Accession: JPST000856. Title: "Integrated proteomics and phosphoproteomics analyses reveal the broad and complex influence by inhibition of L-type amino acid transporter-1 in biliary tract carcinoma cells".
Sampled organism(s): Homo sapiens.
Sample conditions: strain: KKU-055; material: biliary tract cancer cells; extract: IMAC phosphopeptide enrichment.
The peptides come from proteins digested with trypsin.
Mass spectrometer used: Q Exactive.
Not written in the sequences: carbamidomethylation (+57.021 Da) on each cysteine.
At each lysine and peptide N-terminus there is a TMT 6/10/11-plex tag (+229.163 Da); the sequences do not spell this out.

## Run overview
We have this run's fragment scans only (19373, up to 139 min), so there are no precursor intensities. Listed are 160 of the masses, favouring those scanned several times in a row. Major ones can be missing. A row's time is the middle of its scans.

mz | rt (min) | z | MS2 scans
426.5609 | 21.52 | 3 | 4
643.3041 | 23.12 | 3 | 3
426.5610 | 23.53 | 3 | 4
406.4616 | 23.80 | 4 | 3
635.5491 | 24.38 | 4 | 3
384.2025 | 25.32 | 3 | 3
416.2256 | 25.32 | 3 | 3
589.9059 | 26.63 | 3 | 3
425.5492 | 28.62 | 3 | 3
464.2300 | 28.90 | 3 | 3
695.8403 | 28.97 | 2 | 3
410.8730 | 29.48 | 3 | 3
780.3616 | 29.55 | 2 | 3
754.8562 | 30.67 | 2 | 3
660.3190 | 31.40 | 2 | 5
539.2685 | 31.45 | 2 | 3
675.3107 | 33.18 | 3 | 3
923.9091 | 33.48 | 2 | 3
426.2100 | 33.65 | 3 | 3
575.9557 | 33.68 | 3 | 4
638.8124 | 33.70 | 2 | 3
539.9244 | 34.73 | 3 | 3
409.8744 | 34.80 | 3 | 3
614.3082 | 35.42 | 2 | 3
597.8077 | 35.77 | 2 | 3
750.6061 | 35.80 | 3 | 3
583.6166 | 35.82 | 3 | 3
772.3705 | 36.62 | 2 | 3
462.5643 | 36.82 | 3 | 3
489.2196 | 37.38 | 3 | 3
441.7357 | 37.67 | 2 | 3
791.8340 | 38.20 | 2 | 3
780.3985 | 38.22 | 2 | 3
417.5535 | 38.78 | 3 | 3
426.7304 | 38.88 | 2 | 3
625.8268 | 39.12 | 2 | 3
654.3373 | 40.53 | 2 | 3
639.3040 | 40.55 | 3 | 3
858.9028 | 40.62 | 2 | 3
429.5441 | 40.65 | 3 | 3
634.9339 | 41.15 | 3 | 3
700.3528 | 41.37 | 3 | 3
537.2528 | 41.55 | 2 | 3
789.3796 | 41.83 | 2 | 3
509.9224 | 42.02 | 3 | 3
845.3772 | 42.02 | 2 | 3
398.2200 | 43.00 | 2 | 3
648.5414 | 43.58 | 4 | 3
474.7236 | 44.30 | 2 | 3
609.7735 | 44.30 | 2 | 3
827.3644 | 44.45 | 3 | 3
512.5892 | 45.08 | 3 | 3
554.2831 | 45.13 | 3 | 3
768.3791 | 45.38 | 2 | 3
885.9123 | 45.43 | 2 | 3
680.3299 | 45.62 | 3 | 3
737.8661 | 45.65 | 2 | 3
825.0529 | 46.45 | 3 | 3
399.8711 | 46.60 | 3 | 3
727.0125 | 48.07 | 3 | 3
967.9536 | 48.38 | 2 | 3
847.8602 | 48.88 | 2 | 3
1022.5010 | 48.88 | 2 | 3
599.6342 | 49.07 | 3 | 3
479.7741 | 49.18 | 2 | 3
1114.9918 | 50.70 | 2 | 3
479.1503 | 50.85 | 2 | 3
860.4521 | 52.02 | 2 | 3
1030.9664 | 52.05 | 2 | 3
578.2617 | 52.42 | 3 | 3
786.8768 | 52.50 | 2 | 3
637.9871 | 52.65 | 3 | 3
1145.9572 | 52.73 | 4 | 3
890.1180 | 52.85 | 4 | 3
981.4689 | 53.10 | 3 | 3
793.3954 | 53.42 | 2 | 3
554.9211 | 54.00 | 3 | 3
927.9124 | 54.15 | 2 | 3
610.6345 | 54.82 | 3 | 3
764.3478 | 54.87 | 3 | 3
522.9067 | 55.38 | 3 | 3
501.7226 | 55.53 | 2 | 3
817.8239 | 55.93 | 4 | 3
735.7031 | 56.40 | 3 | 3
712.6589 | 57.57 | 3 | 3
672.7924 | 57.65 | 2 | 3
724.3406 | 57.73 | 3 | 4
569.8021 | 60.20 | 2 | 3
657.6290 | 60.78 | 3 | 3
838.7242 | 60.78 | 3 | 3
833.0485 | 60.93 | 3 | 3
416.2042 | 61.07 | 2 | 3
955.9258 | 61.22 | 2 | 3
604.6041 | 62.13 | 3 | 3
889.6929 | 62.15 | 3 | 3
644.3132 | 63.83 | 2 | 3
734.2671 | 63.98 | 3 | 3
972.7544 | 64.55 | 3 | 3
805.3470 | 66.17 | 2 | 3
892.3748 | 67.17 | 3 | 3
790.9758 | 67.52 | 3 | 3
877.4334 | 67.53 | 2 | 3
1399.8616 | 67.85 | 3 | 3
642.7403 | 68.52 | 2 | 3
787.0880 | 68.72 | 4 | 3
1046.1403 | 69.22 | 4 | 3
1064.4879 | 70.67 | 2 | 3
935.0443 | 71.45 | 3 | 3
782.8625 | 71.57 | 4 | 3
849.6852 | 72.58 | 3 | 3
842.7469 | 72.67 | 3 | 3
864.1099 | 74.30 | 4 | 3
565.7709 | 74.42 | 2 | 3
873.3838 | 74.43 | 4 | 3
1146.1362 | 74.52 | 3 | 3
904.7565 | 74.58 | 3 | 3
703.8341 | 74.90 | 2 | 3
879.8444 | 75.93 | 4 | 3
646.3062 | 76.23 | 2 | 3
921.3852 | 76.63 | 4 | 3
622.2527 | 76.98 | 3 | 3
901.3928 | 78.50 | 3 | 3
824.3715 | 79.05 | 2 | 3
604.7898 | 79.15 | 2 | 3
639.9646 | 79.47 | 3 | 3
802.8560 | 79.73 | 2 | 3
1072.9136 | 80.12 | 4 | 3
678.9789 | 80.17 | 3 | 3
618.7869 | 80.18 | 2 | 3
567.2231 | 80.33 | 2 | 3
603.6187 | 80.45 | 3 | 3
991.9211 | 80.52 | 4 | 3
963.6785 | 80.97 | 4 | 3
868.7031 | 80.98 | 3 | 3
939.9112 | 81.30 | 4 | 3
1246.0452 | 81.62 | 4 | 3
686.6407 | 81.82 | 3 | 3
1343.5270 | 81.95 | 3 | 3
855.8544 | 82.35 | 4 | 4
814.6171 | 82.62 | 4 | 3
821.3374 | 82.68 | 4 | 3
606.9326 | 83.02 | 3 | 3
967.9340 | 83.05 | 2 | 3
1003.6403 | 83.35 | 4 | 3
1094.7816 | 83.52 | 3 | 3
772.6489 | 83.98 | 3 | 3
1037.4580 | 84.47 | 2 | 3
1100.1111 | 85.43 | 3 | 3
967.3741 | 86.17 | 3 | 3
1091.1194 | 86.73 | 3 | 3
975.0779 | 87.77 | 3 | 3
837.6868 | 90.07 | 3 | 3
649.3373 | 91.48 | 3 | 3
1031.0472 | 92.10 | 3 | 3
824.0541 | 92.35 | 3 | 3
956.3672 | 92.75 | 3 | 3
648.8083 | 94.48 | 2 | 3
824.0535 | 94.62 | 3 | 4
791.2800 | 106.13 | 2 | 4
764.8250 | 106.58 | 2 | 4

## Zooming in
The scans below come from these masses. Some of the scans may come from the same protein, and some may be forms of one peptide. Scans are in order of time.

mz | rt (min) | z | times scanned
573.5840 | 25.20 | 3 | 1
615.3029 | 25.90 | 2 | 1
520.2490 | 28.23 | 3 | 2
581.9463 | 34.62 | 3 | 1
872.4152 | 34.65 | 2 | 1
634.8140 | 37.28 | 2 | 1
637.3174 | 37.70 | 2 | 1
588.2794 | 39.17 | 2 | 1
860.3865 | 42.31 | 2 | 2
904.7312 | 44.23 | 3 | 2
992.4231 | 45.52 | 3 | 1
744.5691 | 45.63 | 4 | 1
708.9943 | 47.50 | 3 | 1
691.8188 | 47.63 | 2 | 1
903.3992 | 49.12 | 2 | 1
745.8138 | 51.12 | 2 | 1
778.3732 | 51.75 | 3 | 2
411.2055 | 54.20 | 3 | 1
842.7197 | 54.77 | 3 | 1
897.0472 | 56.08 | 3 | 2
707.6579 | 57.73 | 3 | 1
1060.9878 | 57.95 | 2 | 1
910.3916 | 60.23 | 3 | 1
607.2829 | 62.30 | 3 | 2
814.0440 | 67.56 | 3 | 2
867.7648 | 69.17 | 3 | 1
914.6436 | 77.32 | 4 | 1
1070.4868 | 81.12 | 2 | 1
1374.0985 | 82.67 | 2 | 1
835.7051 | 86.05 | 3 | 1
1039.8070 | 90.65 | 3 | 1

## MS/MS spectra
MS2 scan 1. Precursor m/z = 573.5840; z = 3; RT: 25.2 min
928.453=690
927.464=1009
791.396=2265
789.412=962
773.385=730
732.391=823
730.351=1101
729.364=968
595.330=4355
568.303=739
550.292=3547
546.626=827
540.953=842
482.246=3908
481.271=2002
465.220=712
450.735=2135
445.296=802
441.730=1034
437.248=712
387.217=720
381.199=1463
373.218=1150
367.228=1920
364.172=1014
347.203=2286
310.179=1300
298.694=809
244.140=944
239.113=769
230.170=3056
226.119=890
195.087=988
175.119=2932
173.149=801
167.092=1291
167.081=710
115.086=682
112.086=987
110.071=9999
Best hit: HNSPS[Phospho]GHLTHS[Phospho]R
P(correct): 0.80
Could also be: HNS[Phospho]PSGHLTHS[Phospho]R, probability 0.15
The doubt is over which residue is modified.
Protein: Testis-expressed protein 2 (TEX2, Q8IWB9)
Marked peaks under the best match:
y1+ 175.119
b1+ 367.228
b2+ 481.271
b3+ 568.303
y2-H3PO4+ 244.140
y3-H3PO4+ 381.199
y4-H3PO4+ 482.246
y5-H3PO4+ 595.330
y6-H3PO4+ 732.391
y7-H3PO4+ 789.412
b3-H2O+ 550.292
b6-H3PO4+ 791.396
b7-H3PO4+ 928.453
int GH-CO 167.092
int GH 195.087
int TH 239.113
imm H 110.071
imm R-NH3 112.086
tag ion 230.170

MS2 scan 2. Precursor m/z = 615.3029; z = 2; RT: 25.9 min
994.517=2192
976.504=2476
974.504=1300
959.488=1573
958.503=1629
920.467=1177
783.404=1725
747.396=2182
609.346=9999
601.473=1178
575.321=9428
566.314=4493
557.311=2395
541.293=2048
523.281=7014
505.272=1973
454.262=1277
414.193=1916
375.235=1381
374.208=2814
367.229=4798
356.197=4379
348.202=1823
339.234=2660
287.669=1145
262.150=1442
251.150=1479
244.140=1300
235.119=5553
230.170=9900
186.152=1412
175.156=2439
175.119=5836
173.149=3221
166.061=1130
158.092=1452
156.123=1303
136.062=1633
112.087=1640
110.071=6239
Best hit: HSS[Phospho]PHISR
P(correct): 0.99
Could also be: n/a
Protein: Cyclin-T2 (CCNT2, O60583)
Marked peaks:
y1+ 175.119
y2+ 262.150
y3+ 375.235
y5+ 609.346
b1+ 367.229
b2+ 454.262
y1-NH3+ 158.092
y2-H2O+ 244.140
b3-H3PO4+ 523.281
a1+ 339.234
parent-H3PO4++ 566.314
int PHI 348.202
imm H 110.071
imm R-NH3 112.087
tag ion 230.170

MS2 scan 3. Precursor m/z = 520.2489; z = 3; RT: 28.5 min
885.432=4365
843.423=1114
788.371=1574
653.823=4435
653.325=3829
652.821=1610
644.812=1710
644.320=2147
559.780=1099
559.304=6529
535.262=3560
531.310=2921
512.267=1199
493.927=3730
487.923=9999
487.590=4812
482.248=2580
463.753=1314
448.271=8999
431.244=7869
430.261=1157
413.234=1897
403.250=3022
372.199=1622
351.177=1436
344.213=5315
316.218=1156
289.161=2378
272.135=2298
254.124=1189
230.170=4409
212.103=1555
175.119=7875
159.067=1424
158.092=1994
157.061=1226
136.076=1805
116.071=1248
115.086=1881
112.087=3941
Best hit: NSQPNRYT[Phospho]NR
P(correct): 0.99
Could also be: n/a
Protein: Cyclin-dependent kinase 9 (CDK9, P50750)
Marked peaks:
y1+ 175.119
y2+ 289.161
b1+ 344.213
b2+ 431.244
b3+ 559.304
b6++ 463.753
y1-NH3+ 158.092
y2-NH3+ 272.135
y3-H3PO4+ 372.199
y4-H3PO4+ 535.262
b2-H2O+ 413.234
a1+ 316.218
a2+ 403.250
a3+ 531.310
parent-H3PO4+++ 487.590
int PN 212.103
imm R-NH3 112.087
imm Y 136.076
tag ion 230.170

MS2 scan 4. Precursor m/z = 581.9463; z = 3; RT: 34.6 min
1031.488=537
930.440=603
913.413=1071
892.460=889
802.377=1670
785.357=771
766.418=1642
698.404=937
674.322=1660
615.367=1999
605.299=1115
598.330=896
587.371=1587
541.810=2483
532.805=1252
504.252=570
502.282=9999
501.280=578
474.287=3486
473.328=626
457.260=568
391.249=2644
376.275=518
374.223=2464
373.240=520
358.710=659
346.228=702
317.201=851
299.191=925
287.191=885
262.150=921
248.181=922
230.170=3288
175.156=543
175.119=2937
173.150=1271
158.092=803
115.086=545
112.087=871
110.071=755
Best hit: GSQITQQS[Phospho]TNQSR
P(correct): 0.95
Could also be: GSQITQQST[Phospho]NQSR, probability 0.05
The doubt is over which residue is modified.
Protein: Cyclin-dependent kinase 9 (CDK9, P50750)
Marked peaks under the best match:
y1+ 175.119
y2+ 262.150
y4+ 504.252
y5+ 605.299
b1+ 287.191
b2+ 374.223
b3+ 502.282
b4+ 615.367
y1-NH3+ 158.092
y6-H3PO4+ 674.322
y7-H3PO4+ 802.377
y8-H3PO4+ 930.440
y9-H3PO4+ 1031.488
b5-H2O+ 698.404
a2+ 346.228
a3+ 474.287
a4+ 587.371
imm R-NH3 112.087
tag ion 230.170

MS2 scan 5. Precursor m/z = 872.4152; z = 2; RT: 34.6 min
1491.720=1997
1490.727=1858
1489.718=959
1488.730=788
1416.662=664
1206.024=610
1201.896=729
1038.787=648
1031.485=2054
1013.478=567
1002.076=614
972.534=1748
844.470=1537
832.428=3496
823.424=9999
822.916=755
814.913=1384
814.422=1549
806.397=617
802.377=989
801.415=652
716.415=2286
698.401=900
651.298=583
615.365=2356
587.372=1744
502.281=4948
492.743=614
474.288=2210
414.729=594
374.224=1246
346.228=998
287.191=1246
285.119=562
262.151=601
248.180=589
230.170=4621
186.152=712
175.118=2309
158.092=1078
The same neutral mass as scan 4, in a different charge state and at about the same time. A modification may sit on another residue here, which would move the fragments between the two sites. The peaks in common include that scan's b1+, b2+, b3+, b4+, y1+ and y2+.
Best hit: GSQITQQST[Phospho]NQSR
P(correct): 0.55
Could also be: GSQITQQS[Phospho]TNQSR, probability 0.35; GSQITQQSTNQS[Phospho]R, probability 0.05
The doubt is over which residue is modified.
Protein: Cyclin-dependent kinase 9 (CDK9, P50750)
Marked peaks under the best match:
y1+ 175.118
y2+ 262.151
b1+ 287.191
b2+ 374.224
b3+ 502.281
b4+ 615.365
b5+ 716.415
b6+ 844.470
b7+ 972.534
y1-NH3+ 158.092
y7-H3PO4+ 802.377
y9-H3PO4+ 1031.485
b5-H2O+ 698.401
a2+ 346.228
a3+ 474.288
a4+ 587.372
parent-H3PO4++ 823.424
tag ion 230.170

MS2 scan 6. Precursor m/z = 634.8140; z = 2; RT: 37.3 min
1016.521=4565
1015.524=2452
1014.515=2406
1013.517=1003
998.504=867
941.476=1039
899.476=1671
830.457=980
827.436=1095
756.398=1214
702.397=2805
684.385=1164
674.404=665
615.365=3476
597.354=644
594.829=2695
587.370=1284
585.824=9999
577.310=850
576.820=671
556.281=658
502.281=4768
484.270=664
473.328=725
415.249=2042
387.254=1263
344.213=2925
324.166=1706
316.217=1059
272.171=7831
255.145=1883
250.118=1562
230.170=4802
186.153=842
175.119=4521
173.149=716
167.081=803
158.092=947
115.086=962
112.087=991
Best hit: NASLSQS[Phospho]PR
P(correct): 0.99
Could also be: n/a
Protein: WD repeat-containing protein 91 (WDR91, A4D1P6)
Marked peaks:
y1+ 175.119
y2+ 272.171
b1+ 344.213
b2+ 415.249
b3+ 502.281
b4+ 615.365
b5+ 702.397
b6+ 830.457
y1-NH3+ 158.092
y2-NH3+ 255.145
y5-H3PO4+ 556.281
y7-H3PO4+ 756.398
y8-H3PO4+ 827.436
b3-H2O+ 484.270
b4-H2O+ 597.354
b5-H2O+ 684.385
b7-H3PO4+ 899.476
a1+ 316.217
a2+ 387.254
a4+ 587.370
a5+ 674.404
parent-H3PO4++ 585.824
imm R-NH3 112.087
tag ion 230.170

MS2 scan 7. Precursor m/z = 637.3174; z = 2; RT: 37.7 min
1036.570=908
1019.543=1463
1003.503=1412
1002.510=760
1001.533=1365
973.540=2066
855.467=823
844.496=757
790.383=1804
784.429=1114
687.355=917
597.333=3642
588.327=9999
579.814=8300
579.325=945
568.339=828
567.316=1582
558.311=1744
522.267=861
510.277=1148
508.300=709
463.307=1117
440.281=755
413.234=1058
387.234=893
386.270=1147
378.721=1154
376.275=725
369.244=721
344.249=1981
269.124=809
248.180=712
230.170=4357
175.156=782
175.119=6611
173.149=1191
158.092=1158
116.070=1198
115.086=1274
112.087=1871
Best hit: RAQS[Phospho]FAER
P(correct): 0.90
Could also be: n/a
Protein: Phosphoribosyl pyrophosphate synthase-associated protein 2 (PRPSAP2, O60256)
Marked peaks:
y1+ 175.119
y4+ 522.267
b1+ 386.270
y1-NH3+ 158.092
y7-H3PO4+ 790.383
b2-NH3+ 440.281
b3-NH3+ 568.339
b7-H3PO4+ 1001.533
parent-H3PO4++ 588.327
imm R-NH3 112.087
tag ion 230.170

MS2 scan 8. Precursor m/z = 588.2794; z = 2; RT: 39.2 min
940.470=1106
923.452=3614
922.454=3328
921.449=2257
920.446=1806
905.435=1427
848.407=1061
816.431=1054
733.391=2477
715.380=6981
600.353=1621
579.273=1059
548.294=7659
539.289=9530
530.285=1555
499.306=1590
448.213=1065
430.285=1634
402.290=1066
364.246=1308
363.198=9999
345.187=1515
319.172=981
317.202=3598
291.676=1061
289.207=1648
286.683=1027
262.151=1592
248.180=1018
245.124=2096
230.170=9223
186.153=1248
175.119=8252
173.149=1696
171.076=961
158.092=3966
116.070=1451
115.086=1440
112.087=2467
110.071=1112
Best hit: SLS[Phospho]TDTSR
P(correct): 0.98
Could also be: n/a
Protein: Testis-expressed protein 2 (TEX2, Q8IWB9)
Marked peaks:
y1+ 175.119
y2+ 262.151
y3+ 363.198
y5+ 579.273
b1+ 317.202
b2+ 430.285
y1-NH3+ 158.092
y2-NH3+ 245.124
y3-H2O+ 345.187
b3-H3PO4+ 499.306
b4-H3PO4+ 600.353
b5-H3PO4+ 715.380
b6-H3PO4+ 816.431
a1+ 289.207
a2+ 402.290
parent-H3PO4++ 539.289
imm R-NH3 112.087
tag ion 230.170

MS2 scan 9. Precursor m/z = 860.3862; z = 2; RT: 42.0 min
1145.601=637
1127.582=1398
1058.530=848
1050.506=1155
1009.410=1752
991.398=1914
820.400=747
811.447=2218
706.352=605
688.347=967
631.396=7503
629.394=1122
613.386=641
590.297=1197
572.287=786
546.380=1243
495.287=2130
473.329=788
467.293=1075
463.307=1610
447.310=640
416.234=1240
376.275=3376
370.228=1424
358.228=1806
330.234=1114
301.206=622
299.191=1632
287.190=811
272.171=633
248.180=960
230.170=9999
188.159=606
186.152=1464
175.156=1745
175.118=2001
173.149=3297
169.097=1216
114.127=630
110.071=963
Best hit: S[Phospho]ASDSGCDPASK
P(correct): 0.85
Could also be: n/a
Protein: Lysine-specific demethylase 3B (KDM3B, Q7LBC6)
Marked peaks:
y1+ 376.275
y2+ 463.307
y4+ 631.396
y8+ 1050.506
y4-H2O+ 613.386
b2-H3PO4+ 370.228
b4-H3PO4+ 572.287
b8-H3PO4+ 991.398
tag ion 230.170

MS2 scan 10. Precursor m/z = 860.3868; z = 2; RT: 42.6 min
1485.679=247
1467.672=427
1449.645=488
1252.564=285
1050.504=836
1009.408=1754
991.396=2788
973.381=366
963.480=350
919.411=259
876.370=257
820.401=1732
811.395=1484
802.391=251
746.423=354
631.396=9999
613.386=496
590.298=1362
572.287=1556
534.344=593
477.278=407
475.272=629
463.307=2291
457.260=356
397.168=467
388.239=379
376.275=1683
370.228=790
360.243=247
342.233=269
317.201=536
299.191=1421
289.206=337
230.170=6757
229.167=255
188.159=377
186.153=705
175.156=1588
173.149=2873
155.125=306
The same precursor as scan 9. Recurring here: scan 9's y1+, y2+, y4+ and y8+.
Best hit: S[Phospho]ASDSGCDPASK
P(correct): 0.50
Could also be: SASDS[Phospho]GCDPASK, probability 0.40; SAS[Phospho]DSGCDPASK, probability 0.05
The doubt is over which residue is modified.
Protein: Lysine-specific demethylase 3B (KDM3B, Q7LBC6)
Marked peaks under the best match:
y1+ 376.275
y2+ 463.307
y3+ 534.344
y4+ 631.396
y5+ 746.423
y7+ 963.480
y8+ 1050.504
y10+ 1252.564
b1+ 397.168
y4-H2O+ 613.386
b2-H3PO4+ 370.228
b3-H3PO4+ 457.260
b4-H3PO4+ 572.287
b7-H3PO4+ 876.370
b8-H3PO4+ 991.396
parent-H3PO4++ 811.395
tag ion 230.170

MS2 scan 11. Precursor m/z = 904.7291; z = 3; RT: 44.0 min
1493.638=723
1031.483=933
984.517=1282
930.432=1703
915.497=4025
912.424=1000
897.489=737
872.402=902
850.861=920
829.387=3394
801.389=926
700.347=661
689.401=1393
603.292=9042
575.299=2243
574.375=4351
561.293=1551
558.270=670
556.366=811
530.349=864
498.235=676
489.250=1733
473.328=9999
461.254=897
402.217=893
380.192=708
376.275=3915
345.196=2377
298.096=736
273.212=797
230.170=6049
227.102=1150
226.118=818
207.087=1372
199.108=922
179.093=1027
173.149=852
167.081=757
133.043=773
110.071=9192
Best hit: no confident match

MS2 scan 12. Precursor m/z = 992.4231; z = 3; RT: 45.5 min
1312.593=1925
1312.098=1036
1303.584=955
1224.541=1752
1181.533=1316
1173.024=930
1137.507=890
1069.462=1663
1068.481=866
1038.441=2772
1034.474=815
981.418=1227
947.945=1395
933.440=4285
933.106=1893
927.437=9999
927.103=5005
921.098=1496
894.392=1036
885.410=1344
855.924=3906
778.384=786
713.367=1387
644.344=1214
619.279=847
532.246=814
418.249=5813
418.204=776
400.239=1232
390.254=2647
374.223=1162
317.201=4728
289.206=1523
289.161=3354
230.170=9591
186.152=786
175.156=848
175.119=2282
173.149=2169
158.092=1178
Best hit: STPES[Phospho]GDS[Phospho]DKESVGSSSTSNEGGR
P(correct): 0.98
Could also be: n/a
Protein: OTU domain-containing protein 7B (OTUD7B, Q6GQQ9)
Marked peaks:
y1+ 175.119
y3+ 289.161
y4+ 418.204
y5+ 532.246
y6+ 619.279
y9+ 894.392
y10+ 981.418
y11+ 1038.441
y12+ 1137.507
y13+ 1224.541
y15++ 855.924
b1+ 317.201
b2+ 418.249
b4+ 644.344
y1-NH3+ 158.092
y17-H3PO4++ 947.945
b2-H2O+ 400.239
b5-H3PO4+ 713.367
b7-H3PO4+ 885.410
a1+ 289.206
a2+ 390.254
tag ion 230.170

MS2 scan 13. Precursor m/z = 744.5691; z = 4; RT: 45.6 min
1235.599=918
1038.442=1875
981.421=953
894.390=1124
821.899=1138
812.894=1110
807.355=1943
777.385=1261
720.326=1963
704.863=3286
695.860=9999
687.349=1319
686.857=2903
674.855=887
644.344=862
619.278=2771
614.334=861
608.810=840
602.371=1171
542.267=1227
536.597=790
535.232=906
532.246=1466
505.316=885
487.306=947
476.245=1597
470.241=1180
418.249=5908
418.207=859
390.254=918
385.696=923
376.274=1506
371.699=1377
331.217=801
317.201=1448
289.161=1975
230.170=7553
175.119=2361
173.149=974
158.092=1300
Best hit: STPES[Phospho]GDSDKES[Phospho]VGSSSTSNEGGR
P(correct): 0.50
Could also be: STPES[Phospho]GDS[Phospho]DKESVGSSSTSNEGGR, probability 0.40; STPESGDS[Phospho]DKES[Phospho]VGSSSTSNEGGR, probability 0.05
The doubt is over which residue is modified.
Protein: OTU domain-containing protein 7B (OTUD7B, Q6GQQ9)
Marked peaks under the best match:
y1+ 175.119
y3+ 289.161
y4+ 418.207
y5+ 532.246
y6+ 619.278
y7+ 720.326
y8+ 807.355
y9+ 894.390
y10+ 981.421
y11+ 1038.442
b1+ 317.201
b2+ 418.249
b4+ 644.344
y1-NH3+ 158.092
a2+ 390.254
a3+ 487.306
tag ion 230.170

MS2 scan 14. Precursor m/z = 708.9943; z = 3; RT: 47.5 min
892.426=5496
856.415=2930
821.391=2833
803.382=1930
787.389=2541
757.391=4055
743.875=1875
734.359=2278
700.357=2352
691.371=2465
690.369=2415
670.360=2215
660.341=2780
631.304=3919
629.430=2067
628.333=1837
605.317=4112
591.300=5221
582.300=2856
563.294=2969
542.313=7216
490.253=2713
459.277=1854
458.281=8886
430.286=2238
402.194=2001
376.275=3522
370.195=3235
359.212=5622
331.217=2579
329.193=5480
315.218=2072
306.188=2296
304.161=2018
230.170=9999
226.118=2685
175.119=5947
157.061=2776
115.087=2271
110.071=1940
Best hit: unassigned

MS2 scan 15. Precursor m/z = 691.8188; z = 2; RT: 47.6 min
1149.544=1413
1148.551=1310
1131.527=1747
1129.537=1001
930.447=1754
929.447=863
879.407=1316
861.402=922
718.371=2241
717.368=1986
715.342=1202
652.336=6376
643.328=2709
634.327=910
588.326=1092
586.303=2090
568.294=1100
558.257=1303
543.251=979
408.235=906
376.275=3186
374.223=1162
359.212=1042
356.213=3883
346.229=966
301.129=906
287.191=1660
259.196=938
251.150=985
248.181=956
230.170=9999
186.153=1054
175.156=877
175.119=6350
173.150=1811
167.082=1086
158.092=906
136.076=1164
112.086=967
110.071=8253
Best hit: GS[Phospho]PDEYHLR
P(correct): 0.98
Could also be: n/a
Protein: E3 ubiquitin-protein ligase RNF168 (RNF168, Q8IYW5)
Marked peaks:
y1+ 175.119
y4+ 588.326
y5+ 717.368
y7+ 929.447
b1+ 287.191
y1-NH3+ 158.092
y3-NH3+ 408.235
b2-H3PO4+ 356.213
b4-H3PO4+ 568.294
a1+ 259.196
imm H 110.071
imm R-NH3 112.086
imm Y 136.076
tag ion 230.170

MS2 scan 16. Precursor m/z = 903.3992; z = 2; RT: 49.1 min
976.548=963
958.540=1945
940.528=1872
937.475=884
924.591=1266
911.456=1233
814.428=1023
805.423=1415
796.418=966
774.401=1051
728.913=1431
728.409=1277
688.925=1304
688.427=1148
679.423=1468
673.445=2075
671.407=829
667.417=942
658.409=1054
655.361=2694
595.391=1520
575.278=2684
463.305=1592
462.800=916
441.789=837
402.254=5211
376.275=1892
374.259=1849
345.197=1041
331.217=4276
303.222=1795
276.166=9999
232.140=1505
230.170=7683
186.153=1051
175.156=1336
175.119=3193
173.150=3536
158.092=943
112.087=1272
Best hit: TAPSS[Phospho]PLTS[Phospho]PSDTR
P(correct): 0.50
Could also be: TAPS[Phospho]SPLTS[Phospho]PSDTR, probability 0.20; TAPSS[Phospho]PLT[Phospho]SPSDTR, probability 0.05
The doubt is over which residue is modified.
Protein: Testis-expressed protein 2 (TEX2, Q8IWB9), if the peptide is right
Marked peaks under the best match:
y1+ 175.119
y2+ 276.166
y5+ 575.278
b1+ 331.217
b2+ 402.254
y1-NH3+ 158.092
b5-H3PO4+ 655.361
a1+ 303.222
a2+ 374.259
imm R-NH3 112.087
tag ion 230.170

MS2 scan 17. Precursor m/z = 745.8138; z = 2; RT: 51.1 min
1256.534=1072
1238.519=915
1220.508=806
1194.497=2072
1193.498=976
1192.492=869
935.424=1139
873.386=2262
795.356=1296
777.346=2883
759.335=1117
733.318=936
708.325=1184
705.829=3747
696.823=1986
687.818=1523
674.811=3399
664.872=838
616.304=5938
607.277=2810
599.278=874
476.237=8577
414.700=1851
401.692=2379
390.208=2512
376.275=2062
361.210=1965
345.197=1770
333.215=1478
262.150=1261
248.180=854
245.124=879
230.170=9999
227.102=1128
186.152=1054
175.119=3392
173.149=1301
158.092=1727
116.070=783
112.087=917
Best hit: MDMTS[Phospho]PEQSR
P(correct): 0.99
Could also be: n/a
Protein: Chromosome alignment-maintaining phosphoprotein 1 (CHAMP1, Q96JM3)
Marked peaks:
y1+ 175.119
y2+ 262.150
y3+ 390.208
y5+ 616.304
b1+ 361.210
b2+ 476.237
b3+ 607.277
b4+ 708.325
y1-NH3+ 158.092
y2-NH3+ 245.124
y5-NH3+ 599.278
b5-H3PO4+ 777.346
a1+ 333.215
parent-H3PO4++ 696.823
int PE 227.102
imm R-NH3 112.087
tag ion 230.170

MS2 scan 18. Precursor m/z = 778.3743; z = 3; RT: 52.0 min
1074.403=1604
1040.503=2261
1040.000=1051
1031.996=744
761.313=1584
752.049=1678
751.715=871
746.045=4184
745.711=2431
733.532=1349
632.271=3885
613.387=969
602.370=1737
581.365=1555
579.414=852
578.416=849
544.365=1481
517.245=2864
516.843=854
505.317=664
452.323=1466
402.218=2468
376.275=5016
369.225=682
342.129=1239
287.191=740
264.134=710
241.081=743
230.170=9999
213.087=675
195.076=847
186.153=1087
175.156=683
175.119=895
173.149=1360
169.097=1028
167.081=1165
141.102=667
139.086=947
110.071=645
Best hit: GDDDEES[Phospho]DEEAVKK
P(correct): 0.99
Could also be: n/a
Protein: U4/U6 small nuclear ribonucleoprotein Prp3 (PRPF3, O43395)
Marked peaks:
y1+ 376.275
y2+ 733.532
y4++ 452.323
y5++ 516.843
y6++ 581.365
b1+ 287.191
b2+ 402.218
b3+ 517.245
b4+ 632.271
b5+ 761.313
b8-H3PO4+ 1074.403
parent-H3PO4+++ 745.711
tag ion 230.170
parent-H3PO4+++ isotope 746.045

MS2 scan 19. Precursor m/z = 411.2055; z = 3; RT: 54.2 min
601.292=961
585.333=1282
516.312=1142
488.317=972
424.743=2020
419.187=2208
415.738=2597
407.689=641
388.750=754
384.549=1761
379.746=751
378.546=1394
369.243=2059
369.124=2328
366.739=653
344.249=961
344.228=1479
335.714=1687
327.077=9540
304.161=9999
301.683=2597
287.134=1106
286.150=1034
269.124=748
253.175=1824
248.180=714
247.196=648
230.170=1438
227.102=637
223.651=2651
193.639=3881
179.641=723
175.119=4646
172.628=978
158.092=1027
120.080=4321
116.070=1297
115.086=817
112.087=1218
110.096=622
Best hit: RFS[Phospho]LDER
P(correct): 0.99
Could also be: n/a
Protein: Lysine-specific demethylase 3B (KDM3B, Q7LBC6)
Marked peaks:
y1+ 175.119
y2+ 304.161
y3+ 419.187
b1++ 193.639
y1-NH3+ 158.092
y2-H2O+ 286.150
y2-NH3+ 287.134
y5-H3PO4+ 601.292
b2-NH3+ 516.312
b3-H3PO4++ 301.683
b5-H3PO4++ 415.738
parent-H3PO4+++ 378.546
imm R-NH3 112.087
imm F 120.080
tag ion 230.170

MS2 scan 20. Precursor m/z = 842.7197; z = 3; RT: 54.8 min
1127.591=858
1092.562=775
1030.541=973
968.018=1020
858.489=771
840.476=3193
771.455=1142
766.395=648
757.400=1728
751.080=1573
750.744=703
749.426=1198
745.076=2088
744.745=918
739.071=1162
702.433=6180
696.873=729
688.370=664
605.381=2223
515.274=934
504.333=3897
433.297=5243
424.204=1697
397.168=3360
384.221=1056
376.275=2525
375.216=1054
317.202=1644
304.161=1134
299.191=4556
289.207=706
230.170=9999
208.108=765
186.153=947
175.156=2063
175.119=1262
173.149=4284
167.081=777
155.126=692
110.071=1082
Best hit: S[Phospho]PQRS[Phospho]PLQSAESS[Phospho]PTAGK
P(correct): 0.75
Could also be: S[Phospho]PQRSPLQS[Phospho]AESS[Phospho]PTAGK, probability 0.05; S[Phospho]PQRS[Phospho]PLQSAES[Phospho]SPTAGK, probability 0.05
The doubt is over which residue is modified.
Protein: Testis-expressed protein 2 (TEX2, Q8IWB9)
Marked peaks under the best match:
y1+ 376.275
y2+ 433.297
y3+ 504.333
y4+ 605.381
y5+ 702.433
b1+ 397.168
y6-H3PO4+ 771.455
y7-H3PO4+ 858.489
b5-H3PO4++ 424.204
tag ion 230.170

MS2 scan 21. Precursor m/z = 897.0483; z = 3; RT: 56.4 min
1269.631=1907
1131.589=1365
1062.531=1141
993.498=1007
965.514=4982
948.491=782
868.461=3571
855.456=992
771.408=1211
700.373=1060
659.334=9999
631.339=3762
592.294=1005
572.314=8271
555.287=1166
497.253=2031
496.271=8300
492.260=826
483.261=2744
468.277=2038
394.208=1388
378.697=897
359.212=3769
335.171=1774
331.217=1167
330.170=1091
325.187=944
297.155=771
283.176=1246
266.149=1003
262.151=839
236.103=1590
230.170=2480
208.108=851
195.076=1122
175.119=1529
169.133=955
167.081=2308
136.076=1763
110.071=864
Best hit: unidentified

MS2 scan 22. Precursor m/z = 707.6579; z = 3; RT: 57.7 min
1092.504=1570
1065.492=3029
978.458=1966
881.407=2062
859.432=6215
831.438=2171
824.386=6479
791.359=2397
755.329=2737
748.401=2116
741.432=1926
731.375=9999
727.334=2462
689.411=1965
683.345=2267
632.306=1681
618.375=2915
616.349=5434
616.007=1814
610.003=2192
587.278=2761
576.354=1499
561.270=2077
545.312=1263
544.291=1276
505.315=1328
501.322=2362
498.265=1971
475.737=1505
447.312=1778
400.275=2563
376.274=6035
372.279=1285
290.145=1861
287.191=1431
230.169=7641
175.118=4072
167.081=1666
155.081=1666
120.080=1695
Best hit: GLTDDQVSGPPS[Phospho]APAEDR
P(correct): 0.98
Could also be: n/a
Protein: Protein TFG (TFG, Q92734)
Marked peaks:
y1+ 175.118
y2+ 290.145
y5+ 587.278
b1+ 287.191
b2+ 400.275
b3+ 501.322
b4+ 616.349
b5+ 731.375
b6+ 859.432
y7-H3PO4+ 727.334
y8-H3PO4+ 824.386
y10-H3PO4+ 978.458
y11-H3PO4+ 1065.492
a2+ 372.279
a6+ 831.438
int GP 155.081
tag ion 230.169

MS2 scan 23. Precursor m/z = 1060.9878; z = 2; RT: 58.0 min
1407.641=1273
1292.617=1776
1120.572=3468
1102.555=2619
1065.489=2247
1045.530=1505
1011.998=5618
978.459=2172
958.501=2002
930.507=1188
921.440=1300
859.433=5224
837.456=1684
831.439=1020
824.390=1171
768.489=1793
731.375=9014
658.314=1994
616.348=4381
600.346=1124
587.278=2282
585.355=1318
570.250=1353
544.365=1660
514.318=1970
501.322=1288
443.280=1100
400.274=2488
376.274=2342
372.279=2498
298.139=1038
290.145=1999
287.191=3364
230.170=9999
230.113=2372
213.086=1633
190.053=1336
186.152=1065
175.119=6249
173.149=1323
The same neutral mass as scan 22, in a different charge state and at about the same time. The peaks in common include scan 22's b2+, b3+, b4+, b5+, b6+, y1+, y2+ and y5+.
Best hit: GLTDDQVSGPPS[Phospho]APAEDR
P(correct): 0.99
Could also be: n/a
Protein: Protein TFG (TFG, Q92734)
Marked peaks:
y1+ 175.119
y2+ 290.145
y5+ 587.278
y6+ 658.314
b1+ 287.191
b2+ 400.274
b3+ 501.322
b4+ 616.348
b5+ 731.375
b6+ 859.433
b7+ 958.501
b8+ 1045.530
b9+ 1102.555
y5-NH3+ 570.250
y8-H3PO4+ 824.390
y9-H3PO4+ 921.440
y10-H3PO4+ 978.459
y11-H3PO4+ 1065.489
y13-H3PO4+ 1292.617
y14-H3PO4+ 1407.641
a2+ 372.279
a6+ 831.439
a7+ 930.507
parent-H3PO4++ 1011.998
int PAE 298.139
tag ion 230.170

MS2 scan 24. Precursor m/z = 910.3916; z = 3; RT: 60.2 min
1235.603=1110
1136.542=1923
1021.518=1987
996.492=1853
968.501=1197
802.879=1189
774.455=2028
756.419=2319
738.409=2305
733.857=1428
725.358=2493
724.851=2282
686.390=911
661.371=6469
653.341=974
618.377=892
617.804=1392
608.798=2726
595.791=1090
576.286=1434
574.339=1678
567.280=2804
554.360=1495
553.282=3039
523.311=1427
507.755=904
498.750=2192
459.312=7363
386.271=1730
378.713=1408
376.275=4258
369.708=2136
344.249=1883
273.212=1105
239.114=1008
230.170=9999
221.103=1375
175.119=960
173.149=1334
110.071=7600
Best hit: RVS[Phospho]SDEEHTVDS[Phospho]CISDM[Oxidation]K
P(correct): 0.50
Could also be: RVSS[Phospho]DEEHTVDS[Phospho]CISDM[Oxidation]K, probability 0.35; RVS[Phospho]SDEEHTVDSCIS[Phospho]DM[Oxidation]K, probability 0.05; RVSS[Phospho]DEEHTVDSCIS[Phospho]DM[Oxidation]K, probability 0.05
The doubt is over which residue is modified.
Protein: Ubiquitin carboxyl-terminal hydrolase 34 (USP34, Q70CQ2)
Marked peaks under the best match:
y1+ 376.275
y2+ 523.311
y4+ 725.358
b1+ 386.271
y2-CH4SO+ 459.312
y3-CH4SO+ 574.339
y4-CH4SO+ 661.371
y5-CH4SO+ 774.455
b3-H3PO4+ 554.360
b5-H3PO4+ 756.419
b5-H3PO4++ 378.713
b7-H3PO4++ 507.755
b8-H3PO4++ 576.286
b11-H3PO4++ 733.857
imm H 110.071
tag ion 230.170

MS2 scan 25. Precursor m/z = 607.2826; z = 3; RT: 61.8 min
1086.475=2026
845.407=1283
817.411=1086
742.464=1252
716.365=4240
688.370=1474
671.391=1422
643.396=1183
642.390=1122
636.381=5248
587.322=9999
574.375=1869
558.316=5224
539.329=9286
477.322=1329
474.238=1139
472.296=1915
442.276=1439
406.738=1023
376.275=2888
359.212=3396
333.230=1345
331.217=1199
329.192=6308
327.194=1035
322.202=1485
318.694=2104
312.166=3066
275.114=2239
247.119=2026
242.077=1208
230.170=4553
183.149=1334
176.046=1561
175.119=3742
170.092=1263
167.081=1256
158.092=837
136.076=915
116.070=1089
Best hit: ELDEEGS[Phospho]DPPLPGR
P(correct): 0.99
Could also be: n/a
Protein: Protein cholesin (CHLSN, Q9BRJ6)
Marked peaks:
y1+ 175.119
y3+ 329.192
y4+ 442.276
y5+ 539.329
y6+ 636.381
y6++ 318.694
b1+ 359.212
b2+ 472.296
b3+ 587.322
b4+ 716.365
b5+ 845.407
y1-NH3+ 158.092
y3-NH3+ 312.166
b8-H3PO4+ 1086.475
a1+ 331.217
a4+ 688.370
a5+ 817.411
tag ion 230.170

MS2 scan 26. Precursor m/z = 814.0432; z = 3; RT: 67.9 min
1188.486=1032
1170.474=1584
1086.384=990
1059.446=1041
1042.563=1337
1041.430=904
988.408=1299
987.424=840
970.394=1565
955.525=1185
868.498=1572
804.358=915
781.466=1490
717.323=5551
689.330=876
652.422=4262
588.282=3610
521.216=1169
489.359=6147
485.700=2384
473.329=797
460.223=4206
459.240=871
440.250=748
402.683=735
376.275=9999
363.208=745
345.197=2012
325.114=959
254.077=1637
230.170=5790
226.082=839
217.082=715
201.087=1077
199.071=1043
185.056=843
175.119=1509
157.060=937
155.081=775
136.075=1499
Best hit: DNQES[Phospho]SDAELSSSEYIK
P(correct): 0.65
Could also be: DNQESS[Phospho]DAELSSSEYIK, probability 0.30
The doubt is over which residue is modified.
Protein: Chromosome alignment-maintaining phosphoprotein 1 (CHAMP1, Q96JM3)
Marked peaks under the best match:
y1+ 376.275
y2+ 489.359
y3+ 652.422
y4+ 781.466
y5+ 868.498
y6+ 955.525
y7+ 1042.563
b1+ 345.197
b2+ 459.240
b7-H3PO4+ 987.424
int SE-H2O 199.071
int AE 201.087
int SE 217.082
imm Y 136.075
tag ion 230.170

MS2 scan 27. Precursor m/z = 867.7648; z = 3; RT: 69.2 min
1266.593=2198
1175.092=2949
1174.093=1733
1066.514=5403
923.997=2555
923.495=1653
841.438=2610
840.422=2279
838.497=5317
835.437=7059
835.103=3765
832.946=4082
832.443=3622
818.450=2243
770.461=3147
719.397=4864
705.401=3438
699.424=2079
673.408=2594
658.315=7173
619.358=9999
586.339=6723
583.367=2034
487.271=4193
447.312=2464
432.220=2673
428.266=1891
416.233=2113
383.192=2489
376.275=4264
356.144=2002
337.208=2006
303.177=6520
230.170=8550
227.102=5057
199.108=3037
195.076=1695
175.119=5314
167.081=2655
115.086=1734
Best hit: GEAVLRPGLDAEPELS[Phospho]PEEQR
P(correct): 0.99
Could also be: n/a
Protein: Protein cholesin (CHLSN, Q9BRJ6)
Marked peaks:
y1+ 175.119
y2+ 303.177
y3+ 432.220
y5+ 658.315
b2+ 416.233
b3+ 487.271
b4+ 586.339
b5+ 699.424
b6++ 428.266
b10++ 619.358
b12++ 719.397
b14++ 832.443
y7-H3PO4+ 840.422
y9-H3PO4+ 1066.514
y11-H3PO4+ 1266.593
b6-NH3+ 838.497
b16-H3PO4++ 923.495
parent-H3PO4+++ 835.103
int EP-CO 199.108
int EP 227.102
int EPE 356.144
int PGLD 383.192
tag ion 230.170
b14++ isotope 832.946
parent-H3PO4+++ isotope 835.437
b16-H3PO4++ isotope 923.997

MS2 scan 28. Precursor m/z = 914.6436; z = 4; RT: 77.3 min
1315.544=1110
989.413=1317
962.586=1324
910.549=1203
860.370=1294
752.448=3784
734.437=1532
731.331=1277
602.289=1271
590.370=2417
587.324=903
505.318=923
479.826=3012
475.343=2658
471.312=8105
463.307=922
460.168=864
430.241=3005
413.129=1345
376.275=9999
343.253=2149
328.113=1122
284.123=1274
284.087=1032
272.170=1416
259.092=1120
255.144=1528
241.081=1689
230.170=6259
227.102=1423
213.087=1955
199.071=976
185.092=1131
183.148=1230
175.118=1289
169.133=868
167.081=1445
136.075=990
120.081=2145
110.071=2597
Best hit: LQPPSPLGPEGS[Phospho]VEESEAEAS[Phospho]GEEEEGDGTPR
P(correct): 0.45
Could also be: LQPPSPLGPEGSVEES[Phospho]EAEAS[Phospho]GEEEEGDGTPR, probability 0.35; LQPPSPLGPEGS[Phospho]VEES[Phospho]EAEASGEEEEGDGTPR, probability 0.05
The doubt is over which residue is modified.
Protein: Helicase SRCAP (SRCAP, Q6ZRS2)
Marked peaks under the best match:
y1+ 175.118
y2+ 272.170
y4+ 430.241
y6+ 602.289
y7+ 731.331
y8+ 860.370
y9+ 989.413
b1+ 343.253
b2+ 471.312
b5+ 752.448
b7+ 962.586
y2-NH3+ 255.144
y13-H3PO4+ 1315.544
b5-H2O+ 734.437
int GPE 284.123
tag ion 230.170

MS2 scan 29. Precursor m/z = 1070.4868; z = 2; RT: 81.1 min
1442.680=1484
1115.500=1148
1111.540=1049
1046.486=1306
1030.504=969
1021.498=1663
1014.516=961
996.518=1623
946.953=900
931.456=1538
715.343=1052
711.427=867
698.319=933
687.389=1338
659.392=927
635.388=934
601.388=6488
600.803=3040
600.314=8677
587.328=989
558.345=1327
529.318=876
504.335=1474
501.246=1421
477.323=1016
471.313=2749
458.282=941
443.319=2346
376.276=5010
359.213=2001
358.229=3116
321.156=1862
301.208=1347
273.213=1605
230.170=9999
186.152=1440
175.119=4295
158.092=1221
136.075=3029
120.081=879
Best hit: AGLSEEDDS[Phospho]LVDVYYR
P(correct): 0.99
Could also be: n/a
Protein: Protein RRP5 homolog (PDCD11, Q14690)
Marked peaks:
y1+ 175.119
y3+ 501.246
y4+ 600.314
y5+ 715.343
b1+ 301.208
b2+ 358.229
b3+ 471.313
b4+ 558.345
b5+ 687.389
b7+ 931.456
b8+ 1046.486
y1-NH3+ 158.092
y2-NH3+ 321.156
y5-NH3+ 698.319
y8-H3PO4+ 996.518
y9-H3PO4+ 1111.540
b9-H3PO4+ 1115.500
b12-H3PO4+ 1442.680
a1+ 273.213
a3+ 443.319
a5+ 659.392
parent-H3PO4++ 1021.498
imm Y 136.075
tag ion 230.170

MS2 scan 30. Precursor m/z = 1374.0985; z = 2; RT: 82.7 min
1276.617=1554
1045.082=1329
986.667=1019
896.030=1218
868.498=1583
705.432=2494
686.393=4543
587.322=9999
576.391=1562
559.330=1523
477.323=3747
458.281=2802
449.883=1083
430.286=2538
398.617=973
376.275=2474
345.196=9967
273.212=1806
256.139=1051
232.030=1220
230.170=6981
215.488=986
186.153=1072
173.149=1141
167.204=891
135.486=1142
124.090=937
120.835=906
Best hit: DIEVLS[Phospho]EDT[Phospho]DYEEDEVTK
P(correct): 0.50
Could also be: DIEVLS[Phospho]EDTDY[Phospho]EEDEVTK, probability 0.40; DIEVLSEDT[Phospho]DY[Phospho]EEDEVTK, probability 0.10
The doubt is over which residue is modified.
Protein: AT-rich interactive domain-containing protein 4B (ARID4B, Q4LE39)
Marked peaks under the best match:
y1+ 376.275
y2+ 477.323
y3+ 576.391
y4+ 705.432
b1+ 345.196
b2+ 458.281
b3+ 587.322
b4+ 686.393
b6-H3PO4+ 868.498
a2+ 430.286
a3+ 559.330
tag ion 230.170

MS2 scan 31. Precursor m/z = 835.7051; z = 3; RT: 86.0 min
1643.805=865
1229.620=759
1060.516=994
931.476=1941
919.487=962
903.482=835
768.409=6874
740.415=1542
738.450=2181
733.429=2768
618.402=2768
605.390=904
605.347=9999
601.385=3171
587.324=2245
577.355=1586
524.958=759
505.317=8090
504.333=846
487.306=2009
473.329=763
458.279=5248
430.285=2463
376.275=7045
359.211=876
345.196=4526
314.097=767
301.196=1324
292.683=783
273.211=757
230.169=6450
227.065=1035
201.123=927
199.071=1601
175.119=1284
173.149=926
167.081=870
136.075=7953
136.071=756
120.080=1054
Best hit: DIFYYEDDS[Phospho]EGEDIEK
P(correct): 0.99
Could also be: n/a
Protein: Transcription termination factor 1 (TTF1, Q15361)
Marked peaks:
y1+ 376.275
y2+ 505.317
y3+ 618.402
y4+ 733.429
y6+ 919.487
b1+ 345.196
b2+ 458.279
b3+ 605.347
b4+ 768.409
b5+ 931.476
b6+ 1060.516
y2-H2O+ 487.306
a2+ 430.285
a3+ 577.355
a4+ 740.415
a5+ 903.482
imm F 120.080
imm Y 136.075
tag ion 230.169

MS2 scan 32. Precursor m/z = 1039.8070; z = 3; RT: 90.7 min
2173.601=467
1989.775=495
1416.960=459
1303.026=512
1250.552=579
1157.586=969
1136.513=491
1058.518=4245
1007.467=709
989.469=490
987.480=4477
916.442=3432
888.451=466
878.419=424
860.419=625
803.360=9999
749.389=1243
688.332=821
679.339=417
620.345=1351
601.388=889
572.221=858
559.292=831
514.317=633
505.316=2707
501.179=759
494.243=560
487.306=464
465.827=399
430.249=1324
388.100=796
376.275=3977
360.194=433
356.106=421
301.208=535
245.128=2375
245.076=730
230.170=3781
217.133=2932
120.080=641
Best hit: AEEEDLAAVPFLAS[Phospho]DNEEEEDEK
P(correct): 0.99
Could also be: n/a
Protein: E3 ubiquitin-protein ligase HERC2 (HERC2, O95714)
Marked peaks:
y1+ 376.275
y2+ 505.316
y3+ 620.345
y4+ 749.389
y6+ 1007.467
y7+ 1136.513
y8+ 1250.552
b1+ 301.208
b2+ 430.249
b3+ 559.292
b4+ 688.332
b5+ 803.360
b6+ 916.442
b7+ 987.480
b8+ 1058.518
b9+ 1157.586
y2-H2O+ 487.306
y5-H2O+ 860.419
y6-H2O+ 989.469
a6+ 888.451
int PF-CO 217.133
int ED 245.076
int PF 245.128
imm F 120.080
tag ion 230.170

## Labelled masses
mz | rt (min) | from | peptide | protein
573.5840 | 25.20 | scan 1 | HNSPS[Phospho]GHLTHS[Phospho]R (site uncertain) | TEX2
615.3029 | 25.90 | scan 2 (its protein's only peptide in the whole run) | HSS[Phospho]PHISR | CCNT2 (rests on one peptide)
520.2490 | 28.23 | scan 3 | NSQPNRYT[Phospho]NR | CDK9
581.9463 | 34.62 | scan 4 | GSQITQQS[Phospho]TNQSR (site uncertain) | CDK9
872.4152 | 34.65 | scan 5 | GSQITQQST[Phospho]NQSR (site uncertain) | CDK9
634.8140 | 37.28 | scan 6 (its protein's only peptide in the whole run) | NASLSQS[Phospho]PR | WDR91 (rests on one peptide)
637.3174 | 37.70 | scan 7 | RAQS[Phospho]FAER | PRPSAP2
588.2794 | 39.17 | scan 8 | SLS[Phospho]TDTSR | TEX2
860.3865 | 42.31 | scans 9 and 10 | S[Phospho]ASDSGCDPASK | KDM3B
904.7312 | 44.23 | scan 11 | unassigned | -
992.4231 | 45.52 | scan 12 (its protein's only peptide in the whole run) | STPES[Phospho]GDS[Phospho]DKESVGSSSTSNEGGR | OTUD7B (rests on one peptide)
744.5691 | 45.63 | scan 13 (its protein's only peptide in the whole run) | STPES[Phospho]GDSDKES[Phospho]VGSSSTSNEGGR (site uncertain) | OTUD7B (rests on one peptide)
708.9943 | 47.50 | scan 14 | unassigned | -
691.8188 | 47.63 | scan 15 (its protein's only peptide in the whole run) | GS[Phospho]PDEYHLR | RNF168 (rests on one peptide)
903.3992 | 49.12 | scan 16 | TAPSS[Phospho]PLTS[Phospho]PSDTR (uncertain) | TEX2, if the peptide is right
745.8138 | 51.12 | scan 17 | MDMTS[Phospho]PEQSR | CHAMP1
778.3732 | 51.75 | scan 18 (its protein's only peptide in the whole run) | GDDDEES[Phospho]DEEAVKK | PRPF3 (rests on one peptide)
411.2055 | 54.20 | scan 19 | RFS[Phospho]LDER | KDM3B
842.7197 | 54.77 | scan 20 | S[Phospho]PQRS[Phospho]PLQSAESS[Phospho]PTAGK (site uncertain) | TEX2
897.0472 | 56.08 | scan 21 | unassigned | -
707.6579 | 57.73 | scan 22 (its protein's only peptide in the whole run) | GLTDDQVSGPPS[Phospho]APAEDR | TFG (rests on one peptide)
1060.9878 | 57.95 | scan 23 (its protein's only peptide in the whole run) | GLTDDQVSGPPS[Phospho]APAEDR | TFG (rests on one peptide)
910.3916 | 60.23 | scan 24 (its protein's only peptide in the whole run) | RVS[Phospho]SDEEHTVDS[Phospho]CISDM[Oxidation]K (site uncertain) | USP34 (rests on one peptide)
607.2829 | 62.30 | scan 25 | ELDEEGS[Phospho]DPPLPGR | CHLSN
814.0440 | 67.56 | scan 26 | DNQES[Phospho]SDAELSSSEYIK (site uncertain) | CHAMP1
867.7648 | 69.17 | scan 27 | GEAVLRPGLDAEPELS[Phospho]PEEQR | CHLSN
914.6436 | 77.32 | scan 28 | LQPPSPLGPEGS[Phospho]VEESEAEAS[Phospho]GEEEEGDGTPR (site uncertain) | SRCAP
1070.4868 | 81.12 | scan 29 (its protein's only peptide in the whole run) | AGLSEEDDS[Phospho]LVDVYYR | PDCD11 (rests on one peptide)
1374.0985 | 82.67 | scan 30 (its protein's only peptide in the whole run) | DIEVLS[Phospho]EDT[Phospho]DYEEDEVTK (site uncertain) | ARID4B (rests on one peptide)
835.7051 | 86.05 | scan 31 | DIFYYEDDS[Phospho]EGEDIEK | TTF1
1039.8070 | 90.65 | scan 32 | AEEEDLAAVPFLAS[Phospho]DNEEEEDEK | HERC2

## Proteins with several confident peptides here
- Scans 1, 8 and 20: 3 peptides of Testis-expressed protein 2 (TEX2, Q8IWB9). These scans cover residues 220-227, 734-745 and 790-807 of its 1127 residues. Scan 16 may belong here too.
- Scans 3, 4 and 5: 2 peptides of Cyclin-dependent kinase 9 (CDK9, P50750). These scans cover residues 179-188 and 346-358 of its 372 residues.
- Scans 9, 10 and 19: 2 peptides of Lysine-specific demethylase 3B (KDM3B, Q7LBC6). These scans cover residues 289-300 and 796-802 of its 1761 residues.
- Scans 17 and 26: 2 peptides of Chromosome alignment-maintaining phosphoprotein 1 (CHAMP1, Q96JM3). These scans cover residues 622-638 and 671-680 of its 812 residues.
- Scans 25 and 27: 2 peptides of Protein cholesin (CHLSN, Q9BRJ6). These scans cover residues 44-64 and 169-182 of its 194 residues.